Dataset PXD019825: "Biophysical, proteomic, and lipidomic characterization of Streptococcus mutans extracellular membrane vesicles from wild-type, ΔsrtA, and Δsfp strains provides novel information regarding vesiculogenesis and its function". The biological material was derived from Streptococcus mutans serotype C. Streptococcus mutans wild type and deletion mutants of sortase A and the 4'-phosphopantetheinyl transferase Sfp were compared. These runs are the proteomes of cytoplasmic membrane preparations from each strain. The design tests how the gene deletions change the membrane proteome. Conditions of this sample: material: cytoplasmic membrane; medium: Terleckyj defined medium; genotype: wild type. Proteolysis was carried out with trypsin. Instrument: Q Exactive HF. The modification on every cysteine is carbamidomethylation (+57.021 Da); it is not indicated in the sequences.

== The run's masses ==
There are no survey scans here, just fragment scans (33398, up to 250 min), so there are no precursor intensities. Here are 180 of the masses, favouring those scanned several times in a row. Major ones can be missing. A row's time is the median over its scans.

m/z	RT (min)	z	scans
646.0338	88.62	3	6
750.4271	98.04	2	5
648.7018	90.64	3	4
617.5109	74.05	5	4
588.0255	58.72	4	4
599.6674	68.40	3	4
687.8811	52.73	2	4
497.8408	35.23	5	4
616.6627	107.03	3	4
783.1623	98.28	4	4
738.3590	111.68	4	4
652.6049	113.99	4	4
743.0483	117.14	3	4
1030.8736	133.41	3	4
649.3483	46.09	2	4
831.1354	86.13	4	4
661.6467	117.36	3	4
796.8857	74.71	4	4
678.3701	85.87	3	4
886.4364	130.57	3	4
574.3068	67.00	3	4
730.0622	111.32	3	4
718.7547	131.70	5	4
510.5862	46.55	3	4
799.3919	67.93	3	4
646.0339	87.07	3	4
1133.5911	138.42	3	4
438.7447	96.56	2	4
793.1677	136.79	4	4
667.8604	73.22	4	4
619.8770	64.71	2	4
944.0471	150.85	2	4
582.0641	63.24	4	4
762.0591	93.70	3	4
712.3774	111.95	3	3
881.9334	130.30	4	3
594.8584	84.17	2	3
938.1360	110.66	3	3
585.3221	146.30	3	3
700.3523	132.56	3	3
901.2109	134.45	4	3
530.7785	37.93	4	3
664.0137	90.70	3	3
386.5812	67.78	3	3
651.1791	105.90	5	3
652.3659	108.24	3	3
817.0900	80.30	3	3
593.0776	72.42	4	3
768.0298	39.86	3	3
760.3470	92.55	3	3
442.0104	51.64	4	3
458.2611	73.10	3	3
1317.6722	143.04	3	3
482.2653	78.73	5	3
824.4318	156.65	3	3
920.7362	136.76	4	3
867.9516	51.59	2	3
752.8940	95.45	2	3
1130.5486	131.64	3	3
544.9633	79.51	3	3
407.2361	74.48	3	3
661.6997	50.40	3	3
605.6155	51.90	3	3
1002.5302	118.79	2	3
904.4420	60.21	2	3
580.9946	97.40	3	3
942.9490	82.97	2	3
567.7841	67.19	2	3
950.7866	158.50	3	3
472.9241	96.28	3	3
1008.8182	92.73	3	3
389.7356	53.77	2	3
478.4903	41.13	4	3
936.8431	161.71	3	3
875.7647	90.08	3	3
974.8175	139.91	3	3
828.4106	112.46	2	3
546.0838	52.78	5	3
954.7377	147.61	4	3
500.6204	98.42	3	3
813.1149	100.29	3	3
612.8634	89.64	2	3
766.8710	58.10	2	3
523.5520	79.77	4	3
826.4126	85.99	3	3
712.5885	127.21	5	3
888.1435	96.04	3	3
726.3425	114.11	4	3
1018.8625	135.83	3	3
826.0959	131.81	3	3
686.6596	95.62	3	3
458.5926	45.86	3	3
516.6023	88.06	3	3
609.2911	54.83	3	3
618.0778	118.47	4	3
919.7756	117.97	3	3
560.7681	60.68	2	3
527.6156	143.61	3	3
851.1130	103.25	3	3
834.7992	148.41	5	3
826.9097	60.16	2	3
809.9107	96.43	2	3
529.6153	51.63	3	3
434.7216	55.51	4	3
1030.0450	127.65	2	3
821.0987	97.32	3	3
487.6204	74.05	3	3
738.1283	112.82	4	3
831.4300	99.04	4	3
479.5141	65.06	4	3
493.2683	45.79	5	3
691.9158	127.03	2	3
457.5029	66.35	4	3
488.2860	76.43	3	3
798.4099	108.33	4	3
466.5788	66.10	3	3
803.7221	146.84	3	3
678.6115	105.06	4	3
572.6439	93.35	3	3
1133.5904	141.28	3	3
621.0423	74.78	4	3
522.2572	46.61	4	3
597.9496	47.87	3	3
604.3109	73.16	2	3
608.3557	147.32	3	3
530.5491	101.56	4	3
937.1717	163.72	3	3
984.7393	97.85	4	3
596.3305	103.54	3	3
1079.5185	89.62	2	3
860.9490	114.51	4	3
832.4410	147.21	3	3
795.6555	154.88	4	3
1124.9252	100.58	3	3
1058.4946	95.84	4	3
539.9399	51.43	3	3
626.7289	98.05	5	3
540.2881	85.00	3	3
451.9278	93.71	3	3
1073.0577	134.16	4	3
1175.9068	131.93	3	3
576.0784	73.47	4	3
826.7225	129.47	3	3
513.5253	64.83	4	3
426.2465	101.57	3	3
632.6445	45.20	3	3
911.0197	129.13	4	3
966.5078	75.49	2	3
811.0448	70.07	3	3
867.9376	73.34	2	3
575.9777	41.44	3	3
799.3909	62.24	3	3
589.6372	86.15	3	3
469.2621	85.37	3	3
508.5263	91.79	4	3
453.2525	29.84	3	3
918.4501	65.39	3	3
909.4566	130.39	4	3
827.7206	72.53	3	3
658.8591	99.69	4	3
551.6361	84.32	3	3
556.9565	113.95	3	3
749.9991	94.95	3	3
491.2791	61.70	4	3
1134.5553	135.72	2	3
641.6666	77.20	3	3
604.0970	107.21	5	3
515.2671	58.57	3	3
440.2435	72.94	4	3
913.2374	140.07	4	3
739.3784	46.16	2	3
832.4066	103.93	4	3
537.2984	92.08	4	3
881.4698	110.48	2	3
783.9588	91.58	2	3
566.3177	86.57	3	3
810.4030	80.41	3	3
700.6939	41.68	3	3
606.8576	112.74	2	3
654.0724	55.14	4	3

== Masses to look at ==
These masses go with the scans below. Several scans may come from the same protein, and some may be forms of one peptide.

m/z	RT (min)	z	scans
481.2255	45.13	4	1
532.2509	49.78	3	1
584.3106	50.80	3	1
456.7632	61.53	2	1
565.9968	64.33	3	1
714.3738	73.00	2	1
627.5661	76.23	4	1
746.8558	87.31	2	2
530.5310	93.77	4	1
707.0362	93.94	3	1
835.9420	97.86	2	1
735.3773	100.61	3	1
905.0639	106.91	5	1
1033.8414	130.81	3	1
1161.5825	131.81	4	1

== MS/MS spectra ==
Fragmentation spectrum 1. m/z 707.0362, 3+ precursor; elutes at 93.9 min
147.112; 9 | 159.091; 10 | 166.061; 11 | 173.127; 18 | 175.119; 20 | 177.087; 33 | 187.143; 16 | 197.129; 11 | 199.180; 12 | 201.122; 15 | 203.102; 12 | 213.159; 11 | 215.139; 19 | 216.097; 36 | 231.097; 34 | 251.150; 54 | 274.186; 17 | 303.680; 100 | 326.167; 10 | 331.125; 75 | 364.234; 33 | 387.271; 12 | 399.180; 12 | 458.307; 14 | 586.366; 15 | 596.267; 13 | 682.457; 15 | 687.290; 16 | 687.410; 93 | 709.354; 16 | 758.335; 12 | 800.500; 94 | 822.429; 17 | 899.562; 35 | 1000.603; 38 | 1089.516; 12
Explained peaks: 800.500 (y7), 687.410 (y6), 331.125 (b3), 1000.603 (y9), 216.097 (b2), 899.562 (y8), 175.119 (y1), 215.139 (int. LT), 173.127 (int. TV-CO), 274.186 (y2), 187.143 (int. LT-CO), 687.290 (b7), 586.366 (y5), 201.122 (int. TV), 458.307 (y4), 387.271 (y3), 203.102 (int. TT), 197.129 (int. LT-H2O), 213.159 (int. VL)
Potential peptides:
* TNDIAGDGTTTATVLTQAIVR isolated at M+1 (high, 90%)
Source protein: Chaperonin GroEL (groEL, Q8CWW6)

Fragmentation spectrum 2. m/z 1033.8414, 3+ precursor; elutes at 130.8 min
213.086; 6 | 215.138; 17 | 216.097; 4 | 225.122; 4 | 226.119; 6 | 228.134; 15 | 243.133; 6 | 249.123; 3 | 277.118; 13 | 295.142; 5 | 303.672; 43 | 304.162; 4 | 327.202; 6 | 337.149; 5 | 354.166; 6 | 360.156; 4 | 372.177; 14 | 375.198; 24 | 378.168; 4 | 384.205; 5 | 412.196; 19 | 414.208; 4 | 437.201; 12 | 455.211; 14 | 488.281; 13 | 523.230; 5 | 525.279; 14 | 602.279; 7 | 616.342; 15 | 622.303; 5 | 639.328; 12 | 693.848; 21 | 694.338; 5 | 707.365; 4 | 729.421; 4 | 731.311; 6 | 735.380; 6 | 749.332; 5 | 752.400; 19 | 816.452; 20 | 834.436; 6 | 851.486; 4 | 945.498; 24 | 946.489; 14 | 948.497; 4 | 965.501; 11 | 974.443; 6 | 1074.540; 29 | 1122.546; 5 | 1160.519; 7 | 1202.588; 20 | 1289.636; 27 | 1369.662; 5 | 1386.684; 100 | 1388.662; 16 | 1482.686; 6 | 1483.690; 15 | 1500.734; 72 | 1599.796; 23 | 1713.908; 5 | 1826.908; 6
Explained peaks: 1386.684 (y12), 1500.734 (b13), 1074.540 (y9), 1289.636 (y11), 945.498 (y8), 375.198 (y3), 1599.796 (b14), 693.848 (y12 2+), 816.452 (y7), 1202.588 (y10), 412.196 (int. PGAW), 215.138 (a2), 1483.690 (b13-NH3), 228.134 (int. IN), 616.342 (y5), 525.279 (int. PGAWI), 455.211 (b4-H2O), 372.177 (b3), 277.118 (int. FE), 488.281 (y4), 639.328 (int. PGAWIN), 1160.519 (b10), 602.279 (b5-H2O), 243.133 (b2), 354.166 (b3-H2O), 226.119 (int. PGA), 1826.908 (y16), 731.311 (b6-H2O), 327.202 (int. NLV), 974.443 (b9), 1369.662 (b12-H2O), 749.332 (b6), 378.168 (int. ETF), 729.421 (y6), 360.156 (int. ETF-H2O), 225.122 (b2-H2O), 304.162 (y2), 216.097 (int. SQ), 249.123 (int. TF)
Potential peptides:
* EIETFEPGAWINLVNPSQEESLQIAER (high, 90%)
Source protein: Magnesium transporter CorA family protein (IGS65_009190, A0AAX1K2B5)

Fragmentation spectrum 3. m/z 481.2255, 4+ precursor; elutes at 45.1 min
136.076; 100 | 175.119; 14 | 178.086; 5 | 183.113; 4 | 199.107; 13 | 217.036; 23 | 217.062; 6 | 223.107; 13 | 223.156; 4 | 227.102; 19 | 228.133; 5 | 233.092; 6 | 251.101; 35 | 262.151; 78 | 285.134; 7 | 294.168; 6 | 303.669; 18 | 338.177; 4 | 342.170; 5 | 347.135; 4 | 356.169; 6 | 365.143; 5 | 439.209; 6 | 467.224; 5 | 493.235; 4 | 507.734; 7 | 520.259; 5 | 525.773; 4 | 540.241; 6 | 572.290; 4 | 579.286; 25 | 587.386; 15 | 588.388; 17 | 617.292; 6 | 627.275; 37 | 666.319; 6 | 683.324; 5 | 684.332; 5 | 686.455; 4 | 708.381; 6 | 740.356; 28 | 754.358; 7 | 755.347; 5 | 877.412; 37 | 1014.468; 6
Explained peaks: 136.076 (Imm-Y), 262.151 (y2), 627.275 (y5), 877.412 (y7), 251.101 (b2), 740.356 (y6), 227.102 (int. PE), 175.119 (y1), 199.107 (int. PE-CO), 223.107 (a2), 285.134 (int. FH), 507.734 (y8 2+), 439.209 (y7 2+), 540.241 (y4), 666.319 (y11 2+), 356.169 (int. AFH), 1014.468 (y8), 233.092 (b2-H2O), 365.143 (b3), 683.324 (b12-NH3 2+), 347.135 (b3-H2O)
Potential peptides:
* YSNPEVAFHHISYDSR (very high, 99%)
Source protein: UDP-N-acetylmuramoyl-L-alanyl-D-glutamate--L-lysine ligase (murE, Q8DST2)

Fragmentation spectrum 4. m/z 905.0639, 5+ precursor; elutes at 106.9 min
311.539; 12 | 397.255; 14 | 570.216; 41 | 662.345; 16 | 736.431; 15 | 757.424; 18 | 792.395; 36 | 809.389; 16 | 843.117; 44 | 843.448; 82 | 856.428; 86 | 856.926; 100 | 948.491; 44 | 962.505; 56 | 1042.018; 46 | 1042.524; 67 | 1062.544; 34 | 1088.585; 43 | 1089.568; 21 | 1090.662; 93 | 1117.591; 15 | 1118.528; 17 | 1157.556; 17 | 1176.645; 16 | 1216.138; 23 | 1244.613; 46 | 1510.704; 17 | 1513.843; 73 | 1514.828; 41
Explained peaks: 856.926 (b15 2+ M+1), 856.428 (b15 2+), 1513.843 (y13), 962.505 (b17 2+), 1244.613 (b11), 570.216 (int. PNNED), 792.395 (b14 2+), 757.424 (y13 2+), 809.389 (b7), 397.255 (y3)
Potential peptides:
* RADFGYVINAHPELQVILTADDPNNEDPQLISQEIAHHIK (low, 60%)
Source protein: UDP-N-acetylmuramoyl-L-alanyl-D-glutamate--L-lysine ligase (murE, Q8DST2), if the peptide is right

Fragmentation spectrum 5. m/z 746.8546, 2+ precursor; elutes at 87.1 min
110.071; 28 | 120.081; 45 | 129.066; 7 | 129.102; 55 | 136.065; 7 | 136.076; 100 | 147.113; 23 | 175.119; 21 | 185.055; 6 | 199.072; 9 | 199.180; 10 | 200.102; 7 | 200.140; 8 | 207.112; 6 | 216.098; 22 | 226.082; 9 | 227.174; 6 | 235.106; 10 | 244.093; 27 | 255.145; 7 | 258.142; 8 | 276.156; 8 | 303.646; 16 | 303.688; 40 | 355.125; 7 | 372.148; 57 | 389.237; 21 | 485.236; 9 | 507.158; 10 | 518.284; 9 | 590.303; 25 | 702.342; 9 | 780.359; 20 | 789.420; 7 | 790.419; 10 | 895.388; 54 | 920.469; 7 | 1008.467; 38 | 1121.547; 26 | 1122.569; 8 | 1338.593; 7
Explained peaks: 372.148 (b3), 129.102 (y1-H2O), 895.388 (y7), 1008.467 (y8), 244.093 (b2), 1121.547 (y9), 147.113 (y1), 216.098 (a2), 389.237 (y3), 780.359 (y6), 199.180 (int. LI-CO), 507.158 (int. DMME), 226.082 (b2-H2O), 485.236 (b4), 518.284 (y4), 276.156 (y2), 258.142 (y2-H2O), 355.125 (b3-NH3), 227.174 (int. LI)
Potential peptides:
* NEQLIDMMELEK (very high, 99%)
Source protein: Magnesium transporter CorA family protein (IGS65_009190, A0AAX1K2B5)

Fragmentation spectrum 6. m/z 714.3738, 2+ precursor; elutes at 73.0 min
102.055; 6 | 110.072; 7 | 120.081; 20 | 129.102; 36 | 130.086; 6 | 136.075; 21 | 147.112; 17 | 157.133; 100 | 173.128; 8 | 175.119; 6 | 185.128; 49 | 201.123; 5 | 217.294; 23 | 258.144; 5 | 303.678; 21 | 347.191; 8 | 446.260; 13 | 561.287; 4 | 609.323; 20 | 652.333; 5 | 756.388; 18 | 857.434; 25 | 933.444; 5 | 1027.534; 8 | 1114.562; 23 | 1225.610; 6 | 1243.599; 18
Explained peaks: 157.133 (a2), 185.128 (b2), 129.102 (y1-H2O), 857.434 (y7), 1114.562 (y10), 136.075 (Imm-Y), 609.323 (y5), 120.081 (Imm-F), 1243.599 (y11), 756.388 (y6), 147.112 (y1), 446.260 (y4), 347.191 (y3), 1027.534 (y9), 102.055 (Imm-E), 130.086 (y1-NH3), 1225.610 (y11-H2O), 258.144 (y2-H2O)
Potential peptides:
* AIESGLTFYVAEK (very high, 99%)
Source protein: UDP-N-acetylmuramoyl-L-alanyl-D-glutamate--L-lysine ligase (murE, Q8DST2)

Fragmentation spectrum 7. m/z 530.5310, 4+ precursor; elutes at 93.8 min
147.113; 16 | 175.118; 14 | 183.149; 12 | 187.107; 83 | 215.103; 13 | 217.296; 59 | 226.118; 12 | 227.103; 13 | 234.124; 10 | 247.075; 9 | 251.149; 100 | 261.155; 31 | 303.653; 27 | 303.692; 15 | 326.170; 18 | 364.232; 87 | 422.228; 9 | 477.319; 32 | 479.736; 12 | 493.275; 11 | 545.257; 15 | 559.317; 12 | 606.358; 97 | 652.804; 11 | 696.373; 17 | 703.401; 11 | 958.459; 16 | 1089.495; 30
Explained peaks: 251.149 (b2), 606.358 (b5), 364.232 (b3), 187.107 (int. DV-CO), 477.319 (b4), 261.155 (y2), 1089.495 (y9), 326.170 (int. PLD), 696.373 (y6), 147.113 (y1), 958.459 (y8), 545.257 (y9 2+), 215.103 (int. DV), 227.103 (int. EP), 559.317 (y5), 479.736 (y8 2+), 703.401 (b6), 493.275 (int. HLIE), 247.075 (int. MD), 422.228 (y7 2+)
Potential peptides:
* IHLIEPLDVMDFHNLANK (very high, 99%)
Source protein: UDP-N-acetylglucosamine 2-epimerase (non-hydrolyzing) (wecB, A0AAX1K319)

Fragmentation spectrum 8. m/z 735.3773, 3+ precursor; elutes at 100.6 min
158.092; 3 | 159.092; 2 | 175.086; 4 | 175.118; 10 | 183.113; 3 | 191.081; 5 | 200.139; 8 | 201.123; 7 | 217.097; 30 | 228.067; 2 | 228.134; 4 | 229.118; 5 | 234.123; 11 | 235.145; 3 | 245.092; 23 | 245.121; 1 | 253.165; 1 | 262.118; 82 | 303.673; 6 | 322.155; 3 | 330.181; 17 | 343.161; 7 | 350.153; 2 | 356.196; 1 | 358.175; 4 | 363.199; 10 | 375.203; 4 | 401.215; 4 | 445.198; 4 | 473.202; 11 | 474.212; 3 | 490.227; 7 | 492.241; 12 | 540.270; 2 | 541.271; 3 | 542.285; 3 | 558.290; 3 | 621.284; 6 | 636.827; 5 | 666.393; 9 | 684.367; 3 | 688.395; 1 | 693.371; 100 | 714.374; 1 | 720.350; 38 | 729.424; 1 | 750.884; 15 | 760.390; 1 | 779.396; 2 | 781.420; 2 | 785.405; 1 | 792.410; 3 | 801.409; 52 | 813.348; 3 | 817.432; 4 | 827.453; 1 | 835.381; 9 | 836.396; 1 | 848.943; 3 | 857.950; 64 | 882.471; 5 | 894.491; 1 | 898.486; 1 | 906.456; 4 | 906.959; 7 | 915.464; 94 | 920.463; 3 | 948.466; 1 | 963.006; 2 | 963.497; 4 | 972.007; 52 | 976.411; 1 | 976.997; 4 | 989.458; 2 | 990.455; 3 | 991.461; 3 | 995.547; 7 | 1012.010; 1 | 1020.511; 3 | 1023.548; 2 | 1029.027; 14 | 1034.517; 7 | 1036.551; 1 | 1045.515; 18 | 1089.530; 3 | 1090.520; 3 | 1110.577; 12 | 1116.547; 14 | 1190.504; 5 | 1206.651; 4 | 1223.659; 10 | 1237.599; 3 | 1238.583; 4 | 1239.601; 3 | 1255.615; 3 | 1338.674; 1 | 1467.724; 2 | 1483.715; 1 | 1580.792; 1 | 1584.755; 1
Explained peaks: 693.371 (y12 2+), 915.464 (y16 2+), 262.118 (b2), 857.950 (y15 2+), 801.409 (y14 2+), 720.350 (y6), 245.092 (b2-NH3), 1045.515 (y9), 750.884 (y13 2+), 1029.027 (y18 2+), 1116.547 (y10), 492.241 (y4), 234.123 (a2), 473.202 (b4-NH3), 175.118 (y1), 363.199 (y3), 835.381 (y7), 200.139 (int. NI-CO), 201.123 (int. ID-CO), 490.227 (b4), 906.959 (y16-NH3 2+), 343.161 (int. NID), 621.284 (y5), 229.118 (int. ID), 636.827 (y11 2+), 358.175 (b3-NH3), 375.203 (b3), 228.134 (int. NI), 906.456 (y16-H2O 2+), 848.943 (y15-H2O 2+), 1020.511 (y18-NH3 2+), 1255.615 (y11-NH3), 158.092 (y1-NH3), 684.367 (y12-H2O 2+), 963.006 (y17-H2O 2+), 948.466 (y8), 245.121 (y2-NH3)
Potential peptides:
* FNIDITDLRAPLDVEETSR (very high, 99%)
Source protein: Magnesium transporter CorA family protein (IGS65_009190, A0AAX1K2B5)

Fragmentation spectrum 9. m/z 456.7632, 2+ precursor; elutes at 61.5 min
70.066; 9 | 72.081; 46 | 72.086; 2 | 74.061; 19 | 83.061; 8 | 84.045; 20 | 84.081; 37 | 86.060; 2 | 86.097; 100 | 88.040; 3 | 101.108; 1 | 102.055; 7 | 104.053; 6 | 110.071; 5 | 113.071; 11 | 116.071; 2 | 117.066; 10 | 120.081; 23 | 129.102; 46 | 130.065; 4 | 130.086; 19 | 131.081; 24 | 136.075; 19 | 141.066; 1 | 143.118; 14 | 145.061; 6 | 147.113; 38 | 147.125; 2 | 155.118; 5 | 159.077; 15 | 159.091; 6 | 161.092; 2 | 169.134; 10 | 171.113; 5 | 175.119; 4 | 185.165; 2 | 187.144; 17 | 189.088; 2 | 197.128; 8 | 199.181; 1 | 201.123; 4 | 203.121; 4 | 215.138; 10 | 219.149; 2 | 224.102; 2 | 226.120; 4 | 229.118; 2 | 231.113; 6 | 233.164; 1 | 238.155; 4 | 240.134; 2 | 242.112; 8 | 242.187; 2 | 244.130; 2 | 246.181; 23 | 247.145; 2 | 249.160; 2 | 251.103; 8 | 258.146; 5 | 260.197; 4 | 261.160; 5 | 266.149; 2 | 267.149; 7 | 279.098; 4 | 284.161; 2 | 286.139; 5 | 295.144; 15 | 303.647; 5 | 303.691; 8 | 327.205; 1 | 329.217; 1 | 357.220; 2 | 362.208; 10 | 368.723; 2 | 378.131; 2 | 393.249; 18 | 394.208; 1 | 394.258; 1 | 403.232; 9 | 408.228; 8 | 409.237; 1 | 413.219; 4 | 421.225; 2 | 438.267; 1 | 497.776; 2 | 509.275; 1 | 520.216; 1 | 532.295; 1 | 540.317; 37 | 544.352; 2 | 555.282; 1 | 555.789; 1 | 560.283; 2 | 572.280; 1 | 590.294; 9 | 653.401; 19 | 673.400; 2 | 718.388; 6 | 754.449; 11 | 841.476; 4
Explained peaks: 86.097 (Imm-L/I), 129.102 (y1-H2O), 72.081 (Imm-V), 147.113 (y1), 84.081 (Imm-K-NH3), 540.317 (y4), 131.081 (a2), 246.181 (y2), 120.081 (Imm-F), 74.061 (Imm-T), 130.086 (y1-NH3), 653.401 (y5), 393.249 (y3), 187.144 (int. TL-CO), 295.144 (int. FF), 159.077 (b2), 754.449 (y6), 215.138 (int. TL), 362.208 (int. TLF), 242.112 (b3-H2O), 408.228 (int. LFF), 197.128 (int. TL-H2O), 267.149 (int. FF-CO), 261.160 (int. LF), 841.476 (y7), 161.092 (int. ST-CO), 219.149 (int. FV-CO), 247.145 (int. FV), 368.723 (y6-H2O 2+), 189.088 (int. ST), 233.164 (int. LF-CO), 509.275 (int. TLFF), 141.066 (b2-H2O), 327.205 (y5 2+), 101.108 (Imm-K)
Potential peptides:
* ASTLFFVK (very high, 99%)
Source protein: UDP-N-acetylmuramoyl-L-alanyl-D-glutamate--L-lysine ligase (murE, Q8DST2)

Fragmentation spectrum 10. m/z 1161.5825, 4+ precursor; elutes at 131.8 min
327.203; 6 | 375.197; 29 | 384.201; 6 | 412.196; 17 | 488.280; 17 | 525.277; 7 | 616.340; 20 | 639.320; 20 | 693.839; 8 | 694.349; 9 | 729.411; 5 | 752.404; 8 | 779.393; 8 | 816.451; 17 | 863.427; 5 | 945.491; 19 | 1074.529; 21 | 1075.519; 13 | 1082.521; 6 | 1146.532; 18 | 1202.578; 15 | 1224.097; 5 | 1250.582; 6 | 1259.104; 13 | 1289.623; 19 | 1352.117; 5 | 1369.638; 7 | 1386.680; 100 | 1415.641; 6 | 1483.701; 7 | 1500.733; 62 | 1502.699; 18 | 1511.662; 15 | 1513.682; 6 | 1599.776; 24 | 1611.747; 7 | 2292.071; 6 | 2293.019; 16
Explained peaks: 1386.680 (y12), 1500.733 (y13), 375.197 (y3), 1599.776 (y14), 1074.529 (y9), 616.340 (y5), 639.320 (int. PGAWIN), 945.491 (y8), 1289.623 (y11), 1146.532 (b19 2+), 488.280 (y4), 816.451 (y7), 412.196 (int. PGAW), 1202.578 (y10), 1259.104 (b22 2+), 693.839 (y12 2+), 779.393 (b6), 1483.701 (y13-NH3), 525.277 (int. PGAWI), 1369.638 (y12-NH3), 1415.641 (b12), 2292.071 (b19), 1250.582 (b11-H2O), 1352.117 (b23 2+), 729.411 (y6)
Potential peptides:
* MKQMFLSTATEFKEIETFEPGAWINLVNPSQEESLQIAER isolated at M+1 (high, 85%)
Source protein: Magnesium transporter CorA family protein (IGS65_009190, A0AAX1K2B5)

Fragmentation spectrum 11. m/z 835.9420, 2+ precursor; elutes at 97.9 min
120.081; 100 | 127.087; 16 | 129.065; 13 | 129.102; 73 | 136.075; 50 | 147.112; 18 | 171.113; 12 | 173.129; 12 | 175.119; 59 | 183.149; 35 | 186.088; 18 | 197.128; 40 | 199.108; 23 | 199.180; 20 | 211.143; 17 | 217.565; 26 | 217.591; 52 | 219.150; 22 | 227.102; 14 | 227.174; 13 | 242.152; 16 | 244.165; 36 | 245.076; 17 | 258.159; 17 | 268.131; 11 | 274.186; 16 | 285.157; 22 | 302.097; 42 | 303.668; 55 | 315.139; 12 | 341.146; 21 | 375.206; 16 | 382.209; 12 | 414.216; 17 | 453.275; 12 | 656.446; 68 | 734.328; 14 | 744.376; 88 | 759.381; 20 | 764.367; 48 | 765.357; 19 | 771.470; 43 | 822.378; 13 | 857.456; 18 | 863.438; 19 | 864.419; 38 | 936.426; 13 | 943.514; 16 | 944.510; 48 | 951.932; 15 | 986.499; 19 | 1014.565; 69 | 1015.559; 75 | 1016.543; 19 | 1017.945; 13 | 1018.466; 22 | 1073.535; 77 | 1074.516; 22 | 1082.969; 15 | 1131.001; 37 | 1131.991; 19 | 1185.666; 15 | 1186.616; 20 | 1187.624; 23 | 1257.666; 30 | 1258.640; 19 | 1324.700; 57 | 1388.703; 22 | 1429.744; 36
Explained peaks: 744.376 (y6), 1073.535 (y9), 175.119 (y1), 1257.666 (y11), 1187.624 (y10 M+1), 1186.616 (y10), 986.499 (y8), 857.456 (y7), 414.216 (b3), 258.159 (a2)
Potential peptides:
* VWQALSEIPWGQTR (high, 90%)
Source protein: Methylated-DNA--protein-cysteine methyltransferase (IGS65_000505, A0AAX1K6Z8)

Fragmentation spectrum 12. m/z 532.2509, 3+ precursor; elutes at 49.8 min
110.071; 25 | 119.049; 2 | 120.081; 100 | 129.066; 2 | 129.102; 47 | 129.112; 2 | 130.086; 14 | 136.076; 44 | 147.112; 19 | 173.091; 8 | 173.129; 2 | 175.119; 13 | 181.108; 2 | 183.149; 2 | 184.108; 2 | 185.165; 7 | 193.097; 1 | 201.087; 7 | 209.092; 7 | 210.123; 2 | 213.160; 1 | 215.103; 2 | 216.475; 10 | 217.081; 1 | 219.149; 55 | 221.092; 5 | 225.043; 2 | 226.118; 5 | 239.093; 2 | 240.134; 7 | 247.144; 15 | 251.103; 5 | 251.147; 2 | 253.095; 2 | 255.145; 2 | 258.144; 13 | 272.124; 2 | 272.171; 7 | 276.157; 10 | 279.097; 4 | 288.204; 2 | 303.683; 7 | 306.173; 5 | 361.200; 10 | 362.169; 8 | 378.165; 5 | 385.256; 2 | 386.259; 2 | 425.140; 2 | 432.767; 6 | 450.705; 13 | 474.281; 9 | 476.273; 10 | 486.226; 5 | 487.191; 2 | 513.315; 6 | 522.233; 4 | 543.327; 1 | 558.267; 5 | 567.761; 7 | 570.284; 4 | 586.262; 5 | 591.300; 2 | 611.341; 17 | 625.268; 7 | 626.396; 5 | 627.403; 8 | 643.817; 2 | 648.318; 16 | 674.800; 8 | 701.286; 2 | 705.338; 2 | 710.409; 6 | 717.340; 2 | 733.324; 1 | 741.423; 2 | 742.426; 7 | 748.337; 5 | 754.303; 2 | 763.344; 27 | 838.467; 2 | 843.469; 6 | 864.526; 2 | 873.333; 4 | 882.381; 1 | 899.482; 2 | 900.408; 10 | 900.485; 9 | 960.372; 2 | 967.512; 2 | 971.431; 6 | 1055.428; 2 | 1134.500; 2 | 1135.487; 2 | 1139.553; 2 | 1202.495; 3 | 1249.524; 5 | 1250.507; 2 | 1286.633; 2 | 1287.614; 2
Explained peaks: 120.081 (Imm-F), 219.149 (a2), 129.102 (y1-H2O), 136.076 (Imm-Y), 763.344 (y7), 110.071 (Imm-H), 147.112 (y1), 648.318 (y6), 247.144 (b2), 130.086 (y1-NH3), 450.705 (y8 2+), 258.144 (y2-H2O), 476.273 (y4), 276.157 (y2), 900.408 (y8), 674.800 (y12 2+), 362.169 (int. FVD), 567.761 (y10 2+), 625.268 (y11 2+), 971.431 (y9), 378.165 (int. VDY), 486.226 (y9 2+), 748.337 (y13 2+), 251.103 (int. DY-CO), 1249.524 (y11), 279.097 (int. DY), 425.140 (int. HN[+0.9840]GD), 487.191 (int. DYAH), 591.300 (y5), 215.103 (int. VD), 1134.500 (y10), 882.381 (y8-H2O)
Potential peptides:
* VFVDYAHN[+0.9840]GDSLEK (very high, 99%)
Source protein: UDP-N-acetylmuramoyl-L-alanyl-D-glutamate--L-lysine ligase (murE, Q8DST2)

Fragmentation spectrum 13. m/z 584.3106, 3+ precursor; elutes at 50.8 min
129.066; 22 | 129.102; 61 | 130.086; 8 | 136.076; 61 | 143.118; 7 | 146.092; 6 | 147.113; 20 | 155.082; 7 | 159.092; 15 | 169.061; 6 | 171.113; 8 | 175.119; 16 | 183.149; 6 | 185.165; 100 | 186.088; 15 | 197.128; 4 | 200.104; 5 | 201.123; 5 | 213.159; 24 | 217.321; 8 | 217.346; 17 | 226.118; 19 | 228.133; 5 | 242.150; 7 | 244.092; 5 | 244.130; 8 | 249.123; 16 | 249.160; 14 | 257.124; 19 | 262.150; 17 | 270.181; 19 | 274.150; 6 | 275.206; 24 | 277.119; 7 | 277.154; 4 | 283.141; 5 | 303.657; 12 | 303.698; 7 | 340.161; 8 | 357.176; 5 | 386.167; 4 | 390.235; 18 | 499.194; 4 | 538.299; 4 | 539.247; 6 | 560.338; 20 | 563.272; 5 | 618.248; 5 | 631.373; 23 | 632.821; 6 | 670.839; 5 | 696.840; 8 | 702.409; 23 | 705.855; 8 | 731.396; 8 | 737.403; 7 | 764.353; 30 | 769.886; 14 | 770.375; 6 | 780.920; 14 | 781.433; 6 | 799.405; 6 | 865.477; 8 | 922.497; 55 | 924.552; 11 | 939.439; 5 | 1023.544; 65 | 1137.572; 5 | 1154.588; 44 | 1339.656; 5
Explained peaks: 185.165 (a2), 1023.544 (y10), 136.076 (Imm-Y), 129.102 (y1-H2O), 922.497 (y9), 1154.588 (y11), 275.206 (y2), 213.159 (b2), 702.409 (y7), 631.373 (y6), 129.066 (int. GA), 147.113 (y1), 560.338 (y5), 270.181 (b3), 257.124 (int. AGQ), 390.235 (y3), 186.088 (int. GQ), 769.886 (y16 2+), 865.477 (y8), 705.855 (y14 2+), 244.130 (int. DK), 696.840 (y14-H2O 2+), 171.113 (int. LG), 130.086 (y1-NH3), 143.118 (int. LG-CO), 242.150 (int. LGA), 632.821 (y12-H2O 2+), 1339.656 (y13), 1137.572 (y11-NH3), 200.104 (int. GAA), 357.176 (int. AGID)
Potential peptides:
* VLGAAGQMTGYAAGIDKK (very high, 99%)
Source protein: Methylated-DNA--protein-cysteine methyltransferase (IGS65_000505, A0AAX1K6Z8)

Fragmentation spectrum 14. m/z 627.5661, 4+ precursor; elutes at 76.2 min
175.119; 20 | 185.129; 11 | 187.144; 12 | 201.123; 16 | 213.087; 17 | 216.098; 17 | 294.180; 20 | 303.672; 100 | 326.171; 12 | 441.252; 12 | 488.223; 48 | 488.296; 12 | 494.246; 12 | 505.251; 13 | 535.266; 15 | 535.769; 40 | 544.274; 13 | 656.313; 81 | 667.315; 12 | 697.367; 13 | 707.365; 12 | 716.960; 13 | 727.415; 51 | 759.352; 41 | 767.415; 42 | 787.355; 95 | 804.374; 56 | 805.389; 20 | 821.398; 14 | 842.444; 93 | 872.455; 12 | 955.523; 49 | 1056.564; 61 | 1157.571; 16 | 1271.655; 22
Explained peaks: 787.355 (b7-NH3), 842.444 (y7), 656.313 (b6-NH3), 1056.564 (y9), 804.374 (b7), 727.415 (y6), 955.523 (y8), 488.223 (b4-NH3), 1271.655 (y11), 294.180 (y2), 216.098 (int. NT), 201.123 (int. IS), 544.274 (b10-H2O 2+), 505.251 (b4), 441.252 (y3), 667.315 (b12-NH3 2+), 494.246 (b9-NH3 2+)
Potential peptides:
* QGYRPAMISTMNTTLDGKTFFK (high, 90%)
Source protein: UDP-N-acetylmuramoyl-L-alanyl-D-glutamate--L-lysine ligase (murE, Q8DST2)

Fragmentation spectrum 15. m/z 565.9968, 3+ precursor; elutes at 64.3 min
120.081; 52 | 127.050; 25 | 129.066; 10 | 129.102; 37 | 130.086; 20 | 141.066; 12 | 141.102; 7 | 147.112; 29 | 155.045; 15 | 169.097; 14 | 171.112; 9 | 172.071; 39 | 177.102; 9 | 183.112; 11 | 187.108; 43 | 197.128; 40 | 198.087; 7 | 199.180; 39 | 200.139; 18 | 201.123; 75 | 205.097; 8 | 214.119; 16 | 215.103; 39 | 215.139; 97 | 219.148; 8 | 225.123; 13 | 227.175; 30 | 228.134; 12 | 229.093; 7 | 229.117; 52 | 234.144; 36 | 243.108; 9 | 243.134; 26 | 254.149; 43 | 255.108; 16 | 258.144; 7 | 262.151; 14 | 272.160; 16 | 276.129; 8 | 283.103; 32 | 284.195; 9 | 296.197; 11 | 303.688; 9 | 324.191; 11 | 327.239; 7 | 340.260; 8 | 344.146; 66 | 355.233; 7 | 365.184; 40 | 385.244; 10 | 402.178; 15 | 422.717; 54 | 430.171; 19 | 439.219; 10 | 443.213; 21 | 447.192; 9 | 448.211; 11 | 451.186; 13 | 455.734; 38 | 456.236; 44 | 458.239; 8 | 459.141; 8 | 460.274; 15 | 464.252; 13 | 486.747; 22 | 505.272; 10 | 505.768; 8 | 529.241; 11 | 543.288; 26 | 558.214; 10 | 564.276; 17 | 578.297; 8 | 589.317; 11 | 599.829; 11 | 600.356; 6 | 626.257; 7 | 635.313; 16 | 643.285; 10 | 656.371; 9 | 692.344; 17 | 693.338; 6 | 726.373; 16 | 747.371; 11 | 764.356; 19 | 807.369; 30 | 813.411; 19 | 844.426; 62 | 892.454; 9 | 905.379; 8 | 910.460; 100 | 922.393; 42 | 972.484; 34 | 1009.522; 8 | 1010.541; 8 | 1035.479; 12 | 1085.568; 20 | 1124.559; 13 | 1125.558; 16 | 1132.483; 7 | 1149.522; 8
Explained peaks: 844.426 (y8), 422.717 (y8 2+), 254.149 (b3-H2O), 365.184 (y7-H2O 2+), 972.484 (y10), 543.288 (y11 2+), 486.747 (y10 2+), 1085.568 (y11), 272.160 (b3), 262.151 (y2), 141.066 (b2-H2O), 599.829 (y12 2+), 448.211 (y4), 747.371 (y7), 385.244 (b4), 656.371 (y13 2+), 458.239 (y9 2+)
Potential peptides:
* GTLILILGAPGNKGESR (very high, 99%)
Source protein: UDP-N-acetylmuramoyl-L-alanyl-D-glutamate--L-lysine ligase (murE, Q8DST2)
Probably co-isolated: GNAGFVNLDDNNVMSK (3+), giving 147.112 (y1), 172.071 (b2), 234.144 (y2), 243.108 (b3), 464.252 (y4), 578.297 (y5), 807.369 (y7), 922.393 (y8), 1035.479 (y9), 1149.522 (y10)

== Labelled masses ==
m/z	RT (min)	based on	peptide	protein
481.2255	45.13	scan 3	YSNPEVAFHHISYDSR	murE
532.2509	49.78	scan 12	VFVDYAHN[+0.9840]GDSLEK	murE
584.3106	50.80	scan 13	VLGAAGQMTGYAAGIDKK	Methylated-DNA--protein-cysteine methyltransferase (A0AAX1K6Z8)
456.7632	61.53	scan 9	ASTLFFVK	murE
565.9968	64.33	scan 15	GTLILILGAPGNKGESR	murE
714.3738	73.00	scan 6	AIESGLTFYVAEK	murE
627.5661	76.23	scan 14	QGYRPAMISTMNTTLDGKTFFK	murE
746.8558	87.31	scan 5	NEQLIDMMELEK	Magnesium transporter CorA family protein (A0AAX1K2B5)
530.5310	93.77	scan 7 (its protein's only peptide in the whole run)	IHLIEPLDVMDFHNLANK	wecB (rests on one peptide)
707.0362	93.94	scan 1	TNDIAGDGTTTATVLTQAIVR isolated at M+1	groEL
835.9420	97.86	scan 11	VWQALSEIPWGQTR	Methylated-DNA--protein-cysteine methyltransferase (A0AAX1K6Z8)
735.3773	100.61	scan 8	FNIDITDLRAPLDVEETSR	Magnesium transporter CorA family protein (A0AAX1K2B5)
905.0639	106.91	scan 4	RADFGYVINAHPELQVILTADDPNNEDPQLISQEIAHHIK (uncertain)	murE, if the peptide is right
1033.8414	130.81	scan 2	EIETFEPGAWINLVNPSQEESLQIAER	Magnesium transporter CorA family protein (A0AAX1K2B5)
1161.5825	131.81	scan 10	MKQMFLSTATEFKEIETFEPGAWINLVNPSQEESLQIAER isolated at M+1	Magnesium transporter CorA family protein (A0AAX1K2B5)

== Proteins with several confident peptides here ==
- Scans 2, 5, 8 and 10: 4 peptides of Magnesium transporter CorA family protein (IGS65_009190, A0AAX1K2B5). These scans cover residues 1-59 and 165-176 of its 314 residues.
- Scans 3, 6, 9, 12, 14 and 15: 6 peptides of UDP-N-acetylmuramoyl-L-alanyl-D-glutamate--L-lysine ligase (murE, Q8DST2). These scans cover residues 30-45, 49-56, 68-80, 137-158, 345-358 and 369-385 of its 483 residues. Scan 4 may belong here too.
- Scans 11 and 13: 2 peptides of Methylated-DNA--protein-cysteine methyltransferase (IGS65_000505, A0AAX1K6Z8). These scans cover residues 86-99 and 134-151 of its 164 residues.